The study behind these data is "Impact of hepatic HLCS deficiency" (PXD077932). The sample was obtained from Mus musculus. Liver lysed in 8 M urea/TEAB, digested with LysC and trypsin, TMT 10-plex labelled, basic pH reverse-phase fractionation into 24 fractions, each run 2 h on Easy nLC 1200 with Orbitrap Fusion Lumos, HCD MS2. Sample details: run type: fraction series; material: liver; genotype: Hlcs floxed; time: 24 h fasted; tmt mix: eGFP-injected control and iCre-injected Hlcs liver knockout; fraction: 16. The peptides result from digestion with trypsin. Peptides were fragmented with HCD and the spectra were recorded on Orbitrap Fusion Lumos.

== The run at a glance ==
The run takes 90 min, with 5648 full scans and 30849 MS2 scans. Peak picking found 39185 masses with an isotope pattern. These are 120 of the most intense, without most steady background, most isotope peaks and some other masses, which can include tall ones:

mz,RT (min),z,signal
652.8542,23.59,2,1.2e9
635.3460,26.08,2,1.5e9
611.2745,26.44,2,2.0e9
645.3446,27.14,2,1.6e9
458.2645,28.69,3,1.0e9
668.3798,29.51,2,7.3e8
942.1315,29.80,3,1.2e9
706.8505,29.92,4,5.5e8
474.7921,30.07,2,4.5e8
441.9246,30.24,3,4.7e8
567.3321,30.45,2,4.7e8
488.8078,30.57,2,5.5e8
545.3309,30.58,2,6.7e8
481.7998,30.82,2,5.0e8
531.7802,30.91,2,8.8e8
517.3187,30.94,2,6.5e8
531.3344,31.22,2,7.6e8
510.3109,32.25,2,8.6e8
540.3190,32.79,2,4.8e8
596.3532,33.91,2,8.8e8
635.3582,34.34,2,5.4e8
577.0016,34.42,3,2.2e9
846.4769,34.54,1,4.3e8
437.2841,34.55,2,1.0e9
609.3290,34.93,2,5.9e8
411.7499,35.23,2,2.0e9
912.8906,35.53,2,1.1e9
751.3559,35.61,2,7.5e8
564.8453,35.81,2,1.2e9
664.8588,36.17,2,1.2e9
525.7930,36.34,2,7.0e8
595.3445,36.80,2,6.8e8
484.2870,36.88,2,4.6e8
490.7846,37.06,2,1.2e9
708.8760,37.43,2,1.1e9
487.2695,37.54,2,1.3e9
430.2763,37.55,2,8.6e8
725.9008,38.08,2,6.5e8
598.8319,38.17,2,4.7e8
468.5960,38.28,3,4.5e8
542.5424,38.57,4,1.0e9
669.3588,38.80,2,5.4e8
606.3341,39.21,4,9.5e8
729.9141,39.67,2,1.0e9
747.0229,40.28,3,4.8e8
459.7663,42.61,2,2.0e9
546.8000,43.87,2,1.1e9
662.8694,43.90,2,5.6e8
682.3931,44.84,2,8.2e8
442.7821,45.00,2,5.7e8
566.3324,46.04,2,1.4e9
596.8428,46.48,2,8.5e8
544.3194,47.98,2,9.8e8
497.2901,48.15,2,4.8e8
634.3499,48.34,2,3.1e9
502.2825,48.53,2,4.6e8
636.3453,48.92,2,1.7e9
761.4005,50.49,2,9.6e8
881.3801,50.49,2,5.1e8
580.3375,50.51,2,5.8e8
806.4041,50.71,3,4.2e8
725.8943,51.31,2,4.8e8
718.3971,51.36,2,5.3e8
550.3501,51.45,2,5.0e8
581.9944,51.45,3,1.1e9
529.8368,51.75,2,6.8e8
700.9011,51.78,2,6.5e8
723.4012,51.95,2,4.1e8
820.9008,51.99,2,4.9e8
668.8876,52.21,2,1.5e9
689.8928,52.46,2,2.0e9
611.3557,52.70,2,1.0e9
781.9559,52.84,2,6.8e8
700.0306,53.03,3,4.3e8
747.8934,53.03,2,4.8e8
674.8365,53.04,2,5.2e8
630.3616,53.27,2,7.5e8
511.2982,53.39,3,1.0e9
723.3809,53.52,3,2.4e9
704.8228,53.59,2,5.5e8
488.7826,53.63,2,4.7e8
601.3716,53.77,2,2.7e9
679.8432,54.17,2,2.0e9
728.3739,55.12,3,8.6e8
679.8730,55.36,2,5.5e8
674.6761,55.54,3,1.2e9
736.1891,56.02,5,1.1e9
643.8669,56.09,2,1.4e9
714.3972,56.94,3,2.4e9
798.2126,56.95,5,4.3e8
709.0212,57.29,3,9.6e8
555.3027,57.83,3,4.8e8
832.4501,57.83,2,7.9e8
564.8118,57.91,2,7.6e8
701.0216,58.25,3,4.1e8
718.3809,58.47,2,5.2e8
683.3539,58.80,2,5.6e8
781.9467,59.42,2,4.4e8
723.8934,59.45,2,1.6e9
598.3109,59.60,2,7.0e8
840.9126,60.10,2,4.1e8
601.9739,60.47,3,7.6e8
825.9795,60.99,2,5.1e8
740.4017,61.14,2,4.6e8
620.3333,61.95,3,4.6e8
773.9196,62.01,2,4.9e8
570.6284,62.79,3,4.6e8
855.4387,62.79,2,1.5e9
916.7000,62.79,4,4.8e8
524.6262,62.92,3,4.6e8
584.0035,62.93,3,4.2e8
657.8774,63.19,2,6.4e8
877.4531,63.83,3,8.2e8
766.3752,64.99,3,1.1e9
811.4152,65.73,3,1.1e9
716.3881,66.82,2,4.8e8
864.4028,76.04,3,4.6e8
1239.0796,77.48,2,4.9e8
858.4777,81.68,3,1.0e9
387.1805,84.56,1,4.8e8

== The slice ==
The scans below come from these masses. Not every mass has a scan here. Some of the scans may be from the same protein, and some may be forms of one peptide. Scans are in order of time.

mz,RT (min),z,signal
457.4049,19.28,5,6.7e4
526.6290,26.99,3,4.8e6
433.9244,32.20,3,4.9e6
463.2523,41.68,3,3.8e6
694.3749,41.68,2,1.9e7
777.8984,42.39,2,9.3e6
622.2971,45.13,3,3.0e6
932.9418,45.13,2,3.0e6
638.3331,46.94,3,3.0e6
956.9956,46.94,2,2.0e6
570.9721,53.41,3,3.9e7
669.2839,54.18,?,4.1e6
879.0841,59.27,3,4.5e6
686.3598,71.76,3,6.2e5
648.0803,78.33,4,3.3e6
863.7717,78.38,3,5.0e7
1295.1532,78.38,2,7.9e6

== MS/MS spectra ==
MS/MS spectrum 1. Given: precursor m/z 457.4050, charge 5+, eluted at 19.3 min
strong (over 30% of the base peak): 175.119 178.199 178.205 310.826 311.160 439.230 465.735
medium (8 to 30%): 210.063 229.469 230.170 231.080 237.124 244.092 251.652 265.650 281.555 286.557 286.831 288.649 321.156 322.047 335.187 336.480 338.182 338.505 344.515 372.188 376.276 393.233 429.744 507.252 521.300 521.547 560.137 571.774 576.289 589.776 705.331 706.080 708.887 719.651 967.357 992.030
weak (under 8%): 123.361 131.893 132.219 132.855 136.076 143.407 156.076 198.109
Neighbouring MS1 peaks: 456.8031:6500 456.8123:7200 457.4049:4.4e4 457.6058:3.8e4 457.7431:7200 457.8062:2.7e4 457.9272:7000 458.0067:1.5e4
First choice: [TMT6plex]-YHREDM[Oxidation]EEDQEHTYR (99%)
From: Transmembrane 9 superfamily member 4 (Tm9sf4, Q8BH24)
Assignments:
- 175.12: y1 +R
- 338.18: y2 +Y
- 439.23: y3 +T
- 576.29: y4 +H
- 288.65: y4++
- 705.33: y5 +E
- 393.23: b1 +[TMT6plex]-Y
- 265.65: b2++ +H
- 229.47: b3+++ +R
- 465.74: b5++ +ED
- 310.83: b5+++
- 321.16: y2-NH3
- 335.19: b3-NH3++
- 136.08: imm Y
- 230.17: cleaved tag
- 311.16: b5+++ isotope

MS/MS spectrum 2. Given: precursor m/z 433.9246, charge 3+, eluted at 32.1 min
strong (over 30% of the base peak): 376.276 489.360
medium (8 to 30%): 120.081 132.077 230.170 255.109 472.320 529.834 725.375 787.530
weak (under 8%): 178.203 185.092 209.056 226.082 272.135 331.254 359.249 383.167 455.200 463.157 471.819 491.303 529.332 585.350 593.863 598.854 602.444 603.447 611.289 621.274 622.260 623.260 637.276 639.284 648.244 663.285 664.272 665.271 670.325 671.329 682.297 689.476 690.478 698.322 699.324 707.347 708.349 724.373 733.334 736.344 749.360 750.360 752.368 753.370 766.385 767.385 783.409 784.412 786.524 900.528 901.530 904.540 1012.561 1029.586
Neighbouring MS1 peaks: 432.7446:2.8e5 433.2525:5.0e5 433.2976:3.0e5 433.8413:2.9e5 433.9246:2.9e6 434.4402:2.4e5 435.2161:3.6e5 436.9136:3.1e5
First choice: NQDRPSLLK[TMT6plex] (99%)
From: Ceramide synthase 2 (Cers2, Q924Z4)
Assignments:
- 376.28: y1 +K[TMT6plex]
- 489.36: y2 +L
- 602.44: y3 +L
- 689.48: y4 +S
- 786.52: y5 +P
- 471.82: y6++ +R
- 529.33: y7++ +D
- 611.29: b5
- 698.32: b6 +S
- 359.25: y1-NH3
- 226.08: b2-NH3
- 670.33: a6
- 185.09: int. PS
- 272.14: int. DR
- 230.17: cleaved tag

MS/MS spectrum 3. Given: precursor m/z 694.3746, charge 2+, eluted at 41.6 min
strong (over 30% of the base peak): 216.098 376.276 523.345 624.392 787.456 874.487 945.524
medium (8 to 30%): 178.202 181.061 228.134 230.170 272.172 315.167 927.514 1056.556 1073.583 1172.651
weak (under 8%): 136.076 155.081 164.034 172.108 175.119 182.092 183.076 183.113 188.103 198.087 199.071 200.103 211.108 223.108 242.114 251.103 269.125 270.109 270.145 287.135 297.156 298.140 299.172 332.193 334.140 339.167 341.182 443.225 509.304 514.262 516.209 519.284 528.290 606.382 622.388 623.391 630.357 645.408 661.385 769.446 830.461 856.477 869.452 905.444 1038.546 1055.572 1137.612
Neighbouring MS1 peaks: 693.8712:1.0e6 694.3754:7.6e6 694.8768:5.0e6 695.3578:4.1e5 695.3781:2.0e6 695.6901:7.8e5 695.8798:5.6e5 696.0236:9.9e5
First choice: SQVQASYTFK[TMT6plex] (99%)
From: Low affinity immunoglobulin gamma Fc region receptor II (Fcgr2, P08101) (or a close relative)
Assignments:
- 376.28: y1 +K[TMT6plex]
- 523.35: y2 +F
- 624.39: y3 +T
- 787.46: y4 +Y
- 874.49: y5 +S
- 945.52: y6 +A
- 1073.58: y7 +Q
- 1172.65: y8 +V
- 216.10: b2 +SQ
- 315.17: b3 +V
- 443.23: b4 +Q
- 514.26: b5 +A
- 606.38: y3-H2O
- 769.45: y4-H2O
- 856.48: y5-H2O
- 927.51: y6-H2O
- 1055.57: y7-H2O
- 1056.56: y7-NH3
- 528.29: y7-H2O++
- 198.09: b2-H2O
- 199.07: b2-NH3
- 297.16: b3-H2O
- 298.14: b3-NH3
- 188.10: a2
- 172.11: int. QA-CO
- 200.10: int. QA
- 223.11: int. SY-CO
- 228.13: int. QV
- 251.10: int. SY
- 269.13: int. QAS-H2O
- 287.14: int. QAS
- 299.17: int. VQA
- 136.08: imm Y
- 230.17: cleaved tag

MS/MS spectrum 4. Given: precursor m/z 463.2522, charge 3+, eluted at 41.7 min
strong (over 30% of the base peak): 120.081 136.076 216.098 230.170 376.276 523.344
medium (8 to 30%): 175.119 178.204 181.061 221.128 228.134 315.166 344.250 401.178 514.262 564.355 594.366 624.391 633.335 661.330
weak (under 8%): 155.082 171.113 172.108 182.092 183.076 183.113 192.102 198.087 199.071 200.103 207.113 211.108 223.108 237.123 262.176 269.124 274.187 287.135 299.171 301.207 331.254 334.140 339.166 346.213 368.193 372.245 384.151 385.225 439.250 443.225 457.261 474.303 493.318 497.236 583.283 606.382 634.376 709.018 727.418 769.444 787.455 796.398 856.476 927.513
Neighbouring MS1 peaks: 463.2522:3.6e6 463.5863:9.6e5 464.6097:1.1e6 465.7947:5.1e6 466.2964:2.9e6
Same neutral mass as scan 3, in a different charge state and at about the same time. Shared peaks include scan 3's b2, b3, b4, b5, y1, y2, y3 and y4.
First choice: SQVQASYTFK[TMT6plex] (99%)
From: Low affinity immunoglobulin gamma Fc region receptor II (Fcgr2, P08101) (or a close relative)
Assignments:
- 376.28: y1 +K[TMT6plex]
- 523.34: y2 +F
- 262.18: y2++
- 624.39: y3 +T
- 787.46: y4 +Y
- 216.10: b2 +SQ
- 315.17: b3 +V
- 443.23: b4 +Q
- 514.26: b5 +A
- 606.38: y3-H2O
- 769.44: y4-H2O
- 385.23: y4-H2O++
- 856.48: y5-H2O
- 927.51: y6-H2O
- 198.09: b2-H2O
- 199.07: b2-NH3
- 497.24: b5-NH3
- 583.28: b6-H2O
- 172.11: int. QA-CO
- 200.10: int. QA
- 228.13: int. QV
- 269.12: int. QAS-H2O
- 287.14: int. QAS
- 299.17: int. VQA
- 120.08: imm F
- 136.08: imm Y
- 230.17: cleaved tag

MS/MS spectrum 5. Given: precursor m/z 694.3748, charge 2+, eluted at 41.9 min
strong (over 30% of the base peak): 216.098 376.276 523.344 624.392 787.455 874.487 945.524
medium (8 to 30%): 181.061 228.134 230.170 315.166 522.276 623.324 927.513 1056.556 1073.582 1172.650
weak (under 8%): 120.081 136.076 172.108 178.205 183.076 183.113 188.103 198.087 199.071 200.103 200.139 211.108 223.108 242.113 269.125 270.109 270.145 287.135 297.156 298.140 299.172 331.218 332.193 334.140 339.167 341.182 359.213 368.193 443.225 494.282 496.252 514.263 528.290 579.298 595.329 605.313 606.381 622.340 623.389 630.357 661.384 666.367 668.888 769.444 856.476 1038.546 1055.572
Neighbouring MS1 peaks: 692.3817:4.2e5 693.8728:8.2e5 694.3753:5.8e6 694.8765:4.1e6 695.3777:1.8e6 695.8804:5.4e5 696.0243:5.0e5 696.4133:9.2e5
Same neutral mass as scan 4, in a different charge state and at about the same time. The peaks in common include that scan's b2, b3, b4, b5, y1, y2, y3 and y4.
First choice: SQVQASYTFK[TMT6plex] (99%)
From: Low affinity immunoglobulin gamma Fc region receptor II (Fcgr2, P08101) (or a close relative)
Assignments:
- 376.28: y1 +K[TMT6plex]
- 523.34: y2 +F
- 624.39: y3 +T
- 787.46: y4 +Y
- 874.49: y5 +S
- 945.52: y6 +A
- 1073.58: y7 +Q
- 1172.65: y8 +V
- 216.10: b2 +SQ
- 315.17: b3 +V
- 443.23: b4 +Q
- 514.26: b5 +A
- 606.38: y3-H2O
- 769.44: y4-H2O
- 856.48: y5-H2O
- 927.51: y6-H2O
- 1055.57: y7-H2O
- 1056.56: y7-NH3
- 528.29: y7-H2O++
- 198.09: b2-H2O
- 199.07: b2-NH3
- 297.16: b3-H2O
- 298.14: b3-NH3
- 496.25: b5-H2O
- 188.10: a2
- 172.11: int. QA-CO
- 200.10: int. QA
- 200.14: int. QV-CO
- 228.13: int. QV
- 269.13: int. QAS-H2O
- 287.14: int. QAS
- 299.17: int. VQA
- 120.08: imm F
- 136.08: imm Y
- 230.17: cleaved tag

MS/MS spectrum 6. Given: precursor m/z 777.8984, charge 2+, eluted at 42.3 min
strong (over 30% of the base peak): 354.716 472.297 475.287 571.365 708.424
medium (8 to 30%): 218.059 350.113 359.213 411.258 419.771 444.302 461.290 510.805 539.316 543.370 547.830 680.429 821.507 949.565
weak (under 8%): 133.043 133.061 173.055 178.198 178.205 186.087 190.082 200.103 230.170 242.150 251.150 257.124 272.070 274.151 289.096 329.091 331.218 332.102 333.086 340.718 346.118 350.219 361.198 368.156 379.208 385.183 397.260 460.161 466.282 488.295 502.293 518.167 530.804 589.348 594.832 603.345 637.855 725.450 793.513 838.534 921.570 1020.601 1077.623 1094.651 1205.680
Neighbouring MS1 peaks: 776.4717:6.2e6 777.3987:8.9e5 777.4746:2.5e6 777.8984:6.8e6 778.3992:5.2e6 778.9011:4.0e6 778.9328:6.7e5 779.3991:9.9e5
First choice: [TMT6plex]-EIVHLQAGQC[Carbamidomethyl]GN (50%) / [TMT6plex]-EIVHIQAGQC[Carbamidomethyl]GN (50%)
Leucine and isoleucine cannot be told apart here.
From: Tubulin beta-4B chain (Tubb4b, P68372) (or a close relative)
Assignments for the leading candidate:
- 133.06: y1 +N
- 190.08: y2 +G
- 350.11: y3 +C[Carbamidomethyl]
- 359.21: b1 +[TMT6plex]-E
- 472.30: b2 +I
- 571.37: b3 +V
- 708.42: b4 +H
- 821.51: b5 +L
- 949.57: b6 +Q
- 475.29: b6++
- 1020.60: b7 +A
- 510.81: b7++
- 1077.62: b8 +G
- 539.32: b8++
- 1205.68: b9 +Q
- 603.35: b9++
- 173.06: y2-NH3
- 332.10: y3-H2O
- 333.09: y3-NH3
- 460.16: y4-H2O
- 518.17: y5-NH3
- 466.28: b6-H2O++
- 502.29: b7-NH3++
- 530.80: b8-NH3++
- 594.83: b9-NH3++
- 331.22: a1
- 444.30: a2
- 543.37: a3
- 680.43: a4
- 793.51: a5
- 921.57: a6
- 186.09: int. GQ
- 200.10: int. QA
- 218.06: int. C[Carbamidomethyl]G
- 242.15: int. LQ
- 251.15: int. HL
- 257.12: int. QAG
- 289.10: int. QC[Carbamidomethyl]
- 346.12: int. GQC[Carbamidomethyl]
- 350.22: int. IVH
- 379.21: int. HLQ
- 385.18: int. QAGQ
- 133.04: imm C(cam)
- 230.17: cleaved tag

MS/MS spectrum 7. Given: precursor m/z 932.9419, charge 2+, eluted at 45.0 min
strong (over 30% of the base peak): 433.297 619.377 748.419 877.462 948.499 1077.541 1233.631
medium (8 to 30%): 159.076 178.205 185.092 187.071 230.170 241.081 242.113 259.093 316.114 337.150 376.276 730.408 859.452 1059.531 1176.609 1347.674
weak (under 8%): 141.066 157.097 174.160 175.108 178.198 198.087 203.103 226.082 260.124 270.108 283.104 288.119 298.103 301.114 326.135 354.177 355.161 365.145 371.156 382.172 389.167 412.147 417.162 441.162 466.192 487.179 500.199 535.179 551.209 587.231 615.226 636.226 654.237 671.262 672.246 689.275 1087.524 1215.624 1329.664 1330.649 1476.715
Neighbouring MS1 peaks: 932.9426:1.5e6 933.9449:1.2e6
First choice: TTGEENGVEAEEWGK[TMT6plex] (99%)
From: Dynamin-1-like protein (Dnm1l, Q8K1M6)
Assignments:
- 376.28: y1 +K[TMT6plex]
- 433.30: y2 +G
- 619.38: y3 +W
- 748.42: y4 +E
- 877.46: y5 +E
- 948.50: y6 +A
- 1077.54: y7 +E
- 1176.61: y8 +V
- 1233.63: y9 +G
- 1347.67: y10 +N
- 1476.72: y11 +E
- 203.10: b2 +TT
- 260.12: b3 +G
- 389.17: b4 +E
- 689.28: b7 +ENG
- 730.41: y4-H2O
- 859.45: y5-H2O
- 1059.53: y7-H2O
- 1215.62: y9-H2O
- 1329.66: y10-H2O
- 1330.65: y10-NH3
- 185.09: b2-H2O
- 242.11: b3-H2O
- 371.16: b4-H2O
- 500.20: b5-H2O
- 615.23: b6-NH3
- 671.26: b7-H2O
- 672.25: b7-NH3
- 175.11: a2
- 141.07: int. TG-H2O
- 157.10: int. GV
- 159.08: int. TG
- 187.07: int. GE
- 241.08: int. EE-H2O
- 259.09: int. EE
- 270.11: int. TGE-H2O
- 283.10: int. ENG-H2O
- 288.12: int. TGE
- 298.10: int. GEE-H2O
- 301.11: int. ENG
- 316.11: int. GEE
- 417.16: int. TGEE
- 230.17: cleaved tag

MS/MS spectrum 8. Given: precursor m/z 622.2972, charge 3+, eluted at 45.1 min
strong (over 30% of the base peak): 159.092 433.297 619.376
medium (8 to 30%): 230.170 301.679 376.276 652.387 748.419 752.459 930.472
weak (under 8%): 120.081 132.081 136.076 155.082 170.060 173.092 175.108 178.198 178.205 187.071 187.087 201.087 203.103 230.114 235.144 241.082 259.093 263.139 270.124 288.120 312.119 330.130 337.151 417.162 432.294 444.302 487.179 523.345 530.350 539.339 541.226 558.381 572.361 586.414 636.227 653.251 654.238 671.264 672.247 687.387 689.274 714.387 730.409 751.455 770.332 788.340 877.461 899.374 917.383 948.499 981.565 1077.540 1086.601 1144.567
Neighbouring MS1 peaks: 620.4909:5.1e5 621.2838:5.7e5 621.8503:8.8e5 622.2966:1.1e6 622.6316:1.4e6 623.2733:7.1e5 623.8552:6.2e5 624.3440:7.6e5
Same neutral mass as scan 7, at another charge and at about the same time. Shared peaks include scan 7's b7, y1, y2, y3, y4, y5, y6 and y7.
First choice: TTGEENGVEAEEWGK[TMT6plex] (99%)
From: Dynamin-1-like protein (Dnm1l, Q8K1M6)
Assignments:
- 376.28: y1 +K[TMT6plex]
- 433.30: y2 +G
- 619.38: y3 +W
- 748.42: y4 +E
- 877.46: y5 +E
- 948.50: y6 +A
- 1077.54: y7 +E
- 203.10: b2 +TT
- 689.27: b7
- 788.34: b8 +V
- 917.38: b9 +E
- 301.68: y3-NH3++
- 730.41: y4-H2O
- 671.26: b7-H2O
- 672.25: b7-NH3
- 770.33: b8-H2O
- 899.37: b9-H2O
- 175.11: a2
- 173.09: int. EA-CO
- 187.07: int. GE
- 201.09: int. EA
- 241.08: int. EE-H2O
- 259.09: int. EE
- 288.12: int. TGE
- 312.12: int. EAE-H2O
- 330.13: int. EAE
- 417.16: int. TGEE
- 159.09: imm W
- 230.17: cleaved tag

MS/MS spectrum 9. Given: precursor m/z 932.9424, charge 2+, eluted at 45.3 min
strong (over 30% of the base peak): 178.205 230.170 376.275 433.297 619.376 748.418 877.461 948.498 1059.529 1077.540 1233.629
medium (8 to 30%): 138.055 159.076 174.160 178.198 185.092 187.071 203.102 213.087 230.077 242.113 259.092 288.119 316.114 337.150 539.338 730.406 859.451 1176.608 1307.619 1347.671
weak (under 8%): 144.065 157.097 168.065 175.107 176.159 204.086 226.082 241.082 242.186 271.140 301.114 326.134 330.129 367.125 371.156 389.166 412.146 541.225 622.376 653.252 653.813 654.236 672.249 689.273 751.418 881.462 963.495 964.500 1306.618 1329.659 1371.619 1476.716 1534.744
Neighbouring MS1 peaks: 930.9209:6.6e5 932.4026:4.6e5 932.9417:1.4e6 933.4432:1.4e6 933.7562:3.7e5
The same neutral mass as scan 8, at another charge and at about the same time. Shared peaks include that scan's b7, y1, y2, y3, y4, y5, y6 and y7.
First choice: TTGEENGVEAEEWGK[TMT6plex] (99%)
From: Dynamin-1-like protein (Dnm1l, Q8K1M6)
Assignments:
- 376.28: y1 +K[TMT6plex]
- 433.30: y2 +G
- 619.38: y3 +W
- 748.42: y4 +E
- 877.46: y5 +E
- 948.50: y6 +A
- 1077.54: y7 +E
- 1176.61: y8 +V
- 1233.63: y9 +G
- 1347.67: y10 +N
- 1476.72: y11 +E
- 203.10: b2 +TT
- 389.17: b4 +GE
- 689.27: b7 +ENG
- 730.41: y4-H2O
- 859.45: y5-H2O
- 1059.53: y7-H2O
- 1329.66: y10-H2O
- 185.09: b2-H2O
- 242.11: b3-H2O
- 371.16: b4-H2O
- 672.25: b7-NH3
- 175.11: a2
- 157.10: int. GV
- 159.08: int. TG
- 187.07: int. GE
- 241.08: int. EE-H2O
- 259.09: int. EE
- 271.14: int. NGV
- 288.12: int. TGE
- 301.11: int. ENG
- 316.11: int. GEE
- 330.13: int. EAE
- 230.17: cleaved tag

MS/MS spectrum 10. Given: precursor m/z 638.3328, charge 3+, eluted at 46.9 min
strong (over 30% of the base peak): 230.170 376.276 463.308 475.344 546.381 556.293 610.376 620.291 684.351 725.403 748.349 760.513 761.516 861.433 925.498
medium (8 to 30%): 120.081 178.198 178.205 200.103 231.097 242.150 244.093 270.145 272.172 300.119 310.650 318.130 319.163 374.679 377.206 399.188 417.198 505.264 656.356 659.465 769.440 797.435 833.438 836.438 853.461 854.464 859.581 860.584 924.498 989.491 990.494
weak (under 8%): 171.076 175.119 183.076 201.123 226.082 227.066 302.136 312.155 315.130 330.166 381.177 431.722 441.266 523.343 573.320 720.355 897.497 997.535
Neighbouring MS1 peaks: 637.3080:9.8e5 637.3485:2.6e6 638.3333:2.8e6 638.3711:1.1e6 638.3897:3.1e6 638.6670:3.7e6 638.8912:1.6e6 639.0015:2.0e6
First choice: [TMT6plex]-M[Oxidation]QDQLQAQDFSK[TMT6plex] (99%)
From: EH domain-containing protein 3 (Ehd3, Q9QXY6)
Assignments:
- 376.28: y1 +K[TMT6plex]
- 463.31: y2 +S
- 610.38: y3 +F
- 725.40: y4 +D
- 853.46: y5 +Q
- 924.50: y6 +A
- 377.21: b1 +[TMT6plex]-M[Oxidation]
- 505.26: b2 +Q
- 620.29: b3 +D
- 748.35: b4 +Q
- 861.43: b5 +L
- 989.49: b6 +Q
- 836.44: y5-NH3
- 441.27: b2-CH4SO
- 556.29: b3-CH4SO
- 684.35: b4-CH4SO
- 797.44: b5-CH4SO
- 925.50: b6-CH4SO
- 720.36: a4
- 833.44: a5
- 200.10: int. QA
- 242.15: int. QL
- 244.09: int. QD
- 315.13: int. AQD
- 120.08: imm F
- 230.17: cleaved tag
- 854.46: y5 isotope
- 990.49: b6 isotope

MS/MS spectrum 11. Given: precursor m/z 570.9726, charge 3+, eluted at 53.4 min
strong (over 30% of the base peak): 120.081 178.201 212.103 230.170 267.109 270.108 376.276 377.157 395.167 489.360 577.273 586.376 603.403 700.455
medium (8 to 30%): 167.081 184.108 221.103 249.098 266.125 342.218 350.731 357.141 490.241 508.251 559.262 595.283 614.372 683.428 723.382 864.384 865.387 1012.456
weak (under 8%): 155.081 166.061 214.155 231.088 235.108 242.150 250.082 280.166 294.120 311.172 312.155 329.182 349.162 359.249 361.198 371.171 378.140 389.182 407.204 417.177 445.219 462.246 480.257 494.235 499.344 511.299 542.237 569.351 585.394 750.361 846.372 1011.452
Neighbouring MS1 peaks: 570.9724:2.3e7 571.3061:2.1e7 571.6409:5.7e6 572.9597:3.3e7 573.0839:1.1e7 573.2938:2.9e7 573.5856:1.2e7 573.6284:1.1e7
First choice: EHQISPGDFPNLK[TMT6plex] (99%)
From: EH domain-containing protein 3 (Ehd3, Q9QXY6)
Assignments:
- 376.28: y1 +K[TMT6plex]
- 489.36: y2 +L
- 603.40: y3 +N
- 700.46: y4 +P
- 350.73: y4++
- 267.11: b2 +EH
- 395.17: b3 +Q
- 508.25: b4 +I
- 595.28: b5 +S
- 864.38: b8 +PGD
- 1011.45: b9 +F
- 359.25: y1-NH3
- 585.39: y3-H2O
- 586.38: y3-NH3
- 683.43: y4-NH3
- 342.22: y4-NH3++
- 249.10: b2-H2O
- 377.16: b3-H2O
- 378.14: b3-NH3
- 490.24: b4-H2O
- 577.27: b5-H2O
- 846.37: b8-H2O
- 480.26: a4
- 155.08: int. PG
- 184.11: int. PN-CO
- 212.10: int. PN
- 214.16: int. QI-CO
- 242.15: int. QI
- 266.13: int. HQ
- 270.11: int. PGD
- 311.17: int. QIS-H2O
- 329.18: int. QIS
- 357.14: int. SPGD
- 417.18: int. PGDF
- 120.08: imm F
- 230.17: cleaved tag
- 865.39: b8 isotope

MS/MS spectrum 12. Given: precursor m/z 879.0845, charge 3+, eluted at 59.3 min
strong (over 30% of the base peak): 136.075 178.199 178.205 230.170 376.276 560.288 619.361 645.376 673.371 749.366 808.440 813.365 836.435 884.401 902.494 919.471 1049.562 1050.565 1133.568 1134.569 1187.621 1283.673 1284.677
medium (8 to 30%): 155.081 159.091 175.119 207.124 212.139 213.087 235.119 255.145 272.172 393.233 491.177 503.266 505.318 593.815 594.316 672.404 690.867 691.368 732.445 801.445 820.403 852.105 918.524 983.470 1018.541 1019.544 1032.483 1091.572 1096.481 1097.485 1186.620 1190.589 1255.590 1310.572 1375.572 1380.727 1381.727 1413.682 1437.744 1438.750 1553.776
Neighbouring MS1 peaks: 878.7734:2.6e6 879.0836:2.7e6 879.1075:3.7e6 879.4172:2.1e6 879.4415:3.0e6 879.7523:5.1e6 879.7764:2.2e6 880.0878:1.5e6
First choice: [TMT6plex]-YTM[Oxidation]GDAPDYDQSQWLNEK[TMT6plex] (99%)
From: Glutathione S-transferase Mu 7 (Gstm7, Q80W21)
Assignments:
- 376.28: y1 +K[TMT6plex]
- 505.32: y2 +E
- 619.36: y3 +N
- 732.45: y4 +L
- 918.52: y5 +W
- 393.23: b1 +[TMT6plex]-Y
- 813.37: b5
- 884.40: b6 +A
- 1096.48: b8 +PD
- 749.37: b5-CH4SO
- 820.40: b6-CH4SO
- 1032.48: b8-CH4SO
- 1310.57: b10-CH4SO
- 136.08: imm Y
- 159.09: imm W
- 230.17: cleaved tag
- 1097.49: b8 isotope

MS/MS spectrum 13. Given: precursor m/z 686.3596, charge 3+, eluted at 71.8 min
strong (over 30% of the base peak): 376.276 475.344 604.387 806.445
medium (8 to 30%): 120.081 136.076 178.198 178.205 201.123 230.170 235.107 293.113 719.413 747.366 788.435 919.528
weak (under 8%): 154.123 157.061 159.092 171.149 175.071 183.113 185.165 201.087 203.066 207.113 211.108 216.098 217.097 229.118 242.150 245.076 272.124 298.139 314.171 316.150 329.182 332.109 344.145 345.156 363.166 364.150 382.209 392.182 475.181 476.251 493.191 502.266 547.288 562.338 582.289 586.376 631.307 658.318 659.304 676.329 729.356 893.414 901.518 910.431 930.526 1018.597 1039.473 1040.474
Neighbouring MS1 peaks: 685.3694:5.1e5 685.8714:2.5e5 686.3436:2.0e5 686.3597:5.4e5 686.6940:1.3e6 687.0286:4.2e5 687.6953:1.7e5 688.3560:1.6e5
First choice: FSQLAEAYEVLSDEVK[TMT6plex] (99%)
From: DnaJ homolog subfamily A member 3, mitochondrial (Dnaja3, Q99M87)
Assignments:
- 376.28: y1 +K[TMT6plex]
- 475.34: y2 +V
- 604.39: y3 +E
- 719.41: y4 +D
- 806.45: y5 +S
- 919.53: y6 +L
- 1018.60: y7 +V
- 235.11: b2 +FS
- 363.17: b3 +Q
- 476.25: b4 +L
- 547.29: b5 +A
- 676.33: b6 +E
- 747.37: b7 +A
- 910.43: b8 +Y
- 1039.47: b9 +E
- 586.38: y3-H2O
- 788.44: y5-H2O
- 901.52: y6-H2O
- 217.10: b2-H2O
- 345.16: b3-H2O
- 658.32: b6-H2O
- 659.30: b6-NH3
- 729.36: b7-H2O
- 207.11: a2
- 175.07: int. SD-CO
- 183.11: int. LS-H2O
- 201.09: int. AE
- 201.12: int. LS
- 203.07: int. SD
- 211.11: int. EV-H2O
- 216.10: int. SQ
- 229.12: int. EV
- 242.15: int. QL
- 245.08: int. DE
- 272.12: int. AEA
- 293.11: int. YE
- 298.14: int. LSD-H2O
- 314.17: int. LAE
- 316.15: int. LSD
- 329.18: int. SQL
- 332.11: int. SDE
- 344.15: int. DEV
- 364.15: int. EAY
- 392.18: int. YEV
- 493.19: int. EAYE
- 120.08: imm F
- 136.08: imm Y
- 230.17: cleaved tag

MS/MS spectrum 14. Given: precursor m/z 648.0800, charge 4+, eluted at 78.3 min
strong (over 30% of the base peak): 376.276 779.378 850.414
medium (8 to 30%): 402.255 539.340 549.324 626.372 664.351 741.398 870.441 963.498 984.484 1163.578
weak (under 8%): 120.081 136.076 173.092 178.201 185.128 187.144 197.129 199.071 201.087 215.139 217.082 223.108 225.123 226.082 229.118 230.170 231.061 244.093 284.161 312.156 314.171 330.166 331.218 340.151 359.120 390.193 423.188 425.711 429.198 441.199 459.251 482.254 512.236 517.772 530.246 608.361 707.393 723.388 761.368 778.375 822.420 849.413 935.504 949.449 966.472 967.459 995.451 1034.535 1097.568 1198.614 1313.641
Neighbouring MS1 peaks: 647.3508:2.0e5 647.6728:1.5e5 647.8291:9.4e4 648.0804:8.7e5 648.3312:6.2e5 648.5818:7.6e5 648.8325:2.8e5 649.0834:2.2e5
First choice: [TMT6plex]-TAFDDAIAELDTLNEDSYK[TMT6plex] (99%)
From: 14-3-3 protein gamma (Ywhag, P61982)
Assignments:
- 376.28: y1 +K[TMT6plex]
- 539.34: y2 +Y
- 626.37: y3 +S
- 741.40: y4 +D
- 870.44: y5 +E
- 984.48: y6 +N
- 1097.57: y7 +L
- 1198.61: y8 +T
- 1313.64: y9 +D
- 331.22: b1 +[TMT6plex]-T
- 402.26: b2 +A
- 549.32: b3 +F
- 664.35: b4 +D
- 779.38: b5 +D
- 850.41: b6 +A
- 963.50: b7 +I
- 1034.54: b8 +A
- 1163.58: b9 +E
- 608.36: y3-H2O
- 723.39: y4-H2O
- 966.47: y6-H2O
- 967.46: y6-NH3
- 761.37: b5-H2O
- 822.42: a6
- 935.50: a7
- 173.09: int. AE-CO
- 185.13: int. AI
- 187.14: int. TL-CO
- 197.13: int. TL-H2O
- 199.07: int. DT-H2O
- 201.09: int. AE
- 215.14: int. TL
- 217.08: int. DT
- 226.08: int. NE-H2O
- 229.12: int. LD
- 231.06: int. DD
- 244.09: int. NE
- 312.16: int. LDT-H2O
- 314.17: int. IAE
- 330.17: int. LDT
- 359.12: int. NED
- 429.20: int. AELD
- 120.08: imm F
- 136.08: imm Y
- 230.17: cleaved tag

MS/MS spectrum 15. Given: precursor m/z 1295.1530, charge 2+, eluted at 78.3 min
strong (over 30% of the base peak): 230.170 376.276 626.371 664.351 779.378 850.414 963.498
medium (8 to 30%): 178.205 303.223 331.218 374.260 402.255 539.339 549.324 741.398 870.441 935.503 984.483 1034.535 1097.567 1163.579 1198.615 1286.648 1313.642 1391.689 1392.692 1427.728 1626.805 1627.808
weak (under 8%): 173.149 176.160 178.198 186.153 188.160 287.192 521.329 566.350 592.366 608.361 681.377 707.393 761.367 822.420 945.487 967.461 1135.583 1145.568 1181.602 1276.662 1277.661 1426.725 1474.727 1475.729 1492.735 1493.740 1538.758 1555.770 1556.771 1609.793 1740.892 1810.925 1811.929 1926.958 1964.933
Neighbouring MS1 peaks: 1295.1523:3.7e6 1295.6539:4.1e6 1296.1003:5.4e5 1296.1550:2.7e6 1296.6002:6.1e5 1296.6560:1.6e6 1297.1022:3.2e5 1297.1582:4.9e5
Same neutral mass as scan 14, in a different charge state and at about the same time. Shared peaks include that scan's y2, y3, y4, y5, y6, y7, y8 and y9.
First choice: [TMT6plex]-TAFDDAIAELDTLNEDSYK[TMT6plex] (99%)
From: 14-3-3 protein gamma (Ywhag, P61982)
Assignments:
- 376.28: y1 +K[TMT6plex]
- 539.34: y2 +Y
- 626.37: y3 +S
- 741.40: y4 +D
- 870.44: y5 +E
- 984.48: y6 +N
- 1097.57: y7 +L
- 1198.62: y8 +T
- 1313.64: y9 +D
- 1426.73: y10 +L
- 1555.77: y11 +E
- 1626.81: y12 +A
- 1810.93: y14 +AI
- 331.22: b1 +[TMT6plex]-T
- 402.26: b2 +A
- 549.32: b3 +F
- 664.35: b4 +D
- 779.38: b5 +D
- 850.41: b6 +A
- 963.50: b7 +I
- 1034.54: b8 +A
- 1163.58: b9 +E
- 1276.66: b10 +L
- 1391.69: b11 +D
- 1492.74: b12 +T
- 608.36: y3-H2O
- 967.46: y6-NH3
- 1609.79: y12-NH3
- 761.37: b5-H2O
- 945.49: b7-H2O
- 1145.57: b9-H2O
- 1474.73: b12-H2O
- 303.22: a1
- 374.26: a2
- 521.33: a3
- 822.42: a6
- 935.50: a7
- 1135.58: a9
- 1286.65: p-NH3++
- 230.17: cleaved tag
- 1277.66: b10 isotope
- 1392.69: b11 isotope
- 1427.73: y10 isotope
- 1475.73: b12-H2O isotope
- 1493.74: b12 isotope
- 1556.77: y11 isotope
- 1627.81: y12 isotope

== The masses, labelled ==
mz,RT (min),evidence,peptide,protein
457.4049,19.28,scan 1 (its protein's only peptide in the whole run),[TMT6plex]-YHREDM[Oxidation]EEDQEHTYR,Tm9sf4 (rests on one peptide)
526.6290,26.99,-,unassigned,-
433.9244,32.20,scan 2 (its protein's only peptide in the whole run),NQDRPSLLK[TMT6plex],Cers2 (rests on one peptide)
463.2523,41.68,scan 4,SQVQASYTFK[TMT6plex],Fcgr2 (or a close relative)
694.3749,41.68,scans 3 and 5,SQVQASYTFK[TMT6plex],Fcgr2 (or a close relative)
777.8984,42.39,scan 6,[TMT6plex]-EIVHLQAGQC[Carbamidomethyl]GN (I or L uncertain),Tubb4b (or a close relative)
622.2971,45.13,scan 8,TTGEENGVEAEEWGK[TMT6plex],Dnm1l
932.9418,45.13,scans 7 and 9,TTGEENGVEAEEWGK[TMT6plex],Dnm1l
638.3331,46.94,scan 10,[TMT6plex]-M[Oxidation]QDQLQAQDFSK[TMT6plex],Ehd3
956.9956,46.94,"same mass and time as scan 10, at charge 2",[TMT6plex]-M[Oxidation]QDQLQAQDFSK[TMT6plex],Ehd3
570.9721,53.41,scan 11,EHQISPGDFPNLK[TMT6plex],Ehd3
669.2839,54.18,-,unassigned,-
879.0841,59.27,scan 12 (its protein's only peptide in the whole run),[TMT6plex]-YTM[Oxidation]GDAPDYDQSQWLNEK[TMT6plex],Gstm7 (rests on one peptide)
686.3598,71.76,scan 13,FSQLAEAYEVLSDEVK[TMT6plex],Dnaja3
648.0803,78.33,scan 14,[TMT6plex]-TAFDDAIAELDTLNEDSYK[TMT6plex],Ywhag
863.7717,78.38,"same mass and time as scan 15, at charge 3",[TMT6plex]-TAFDDAIAELDTLNEDSYK[TMT6plex],Ywhag
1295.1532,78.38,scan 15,[TMT6plex]-TAFDDAIAELDTLNEDSYK[TMT6plex],Ywhag

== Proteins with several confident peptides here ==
- Scans 10 and 11: 2 peptides of EH domain-containing protein 3 (Ehd3, Q9QXY6). These scans cover residues 345-357 and 359-370 of its 535 residues.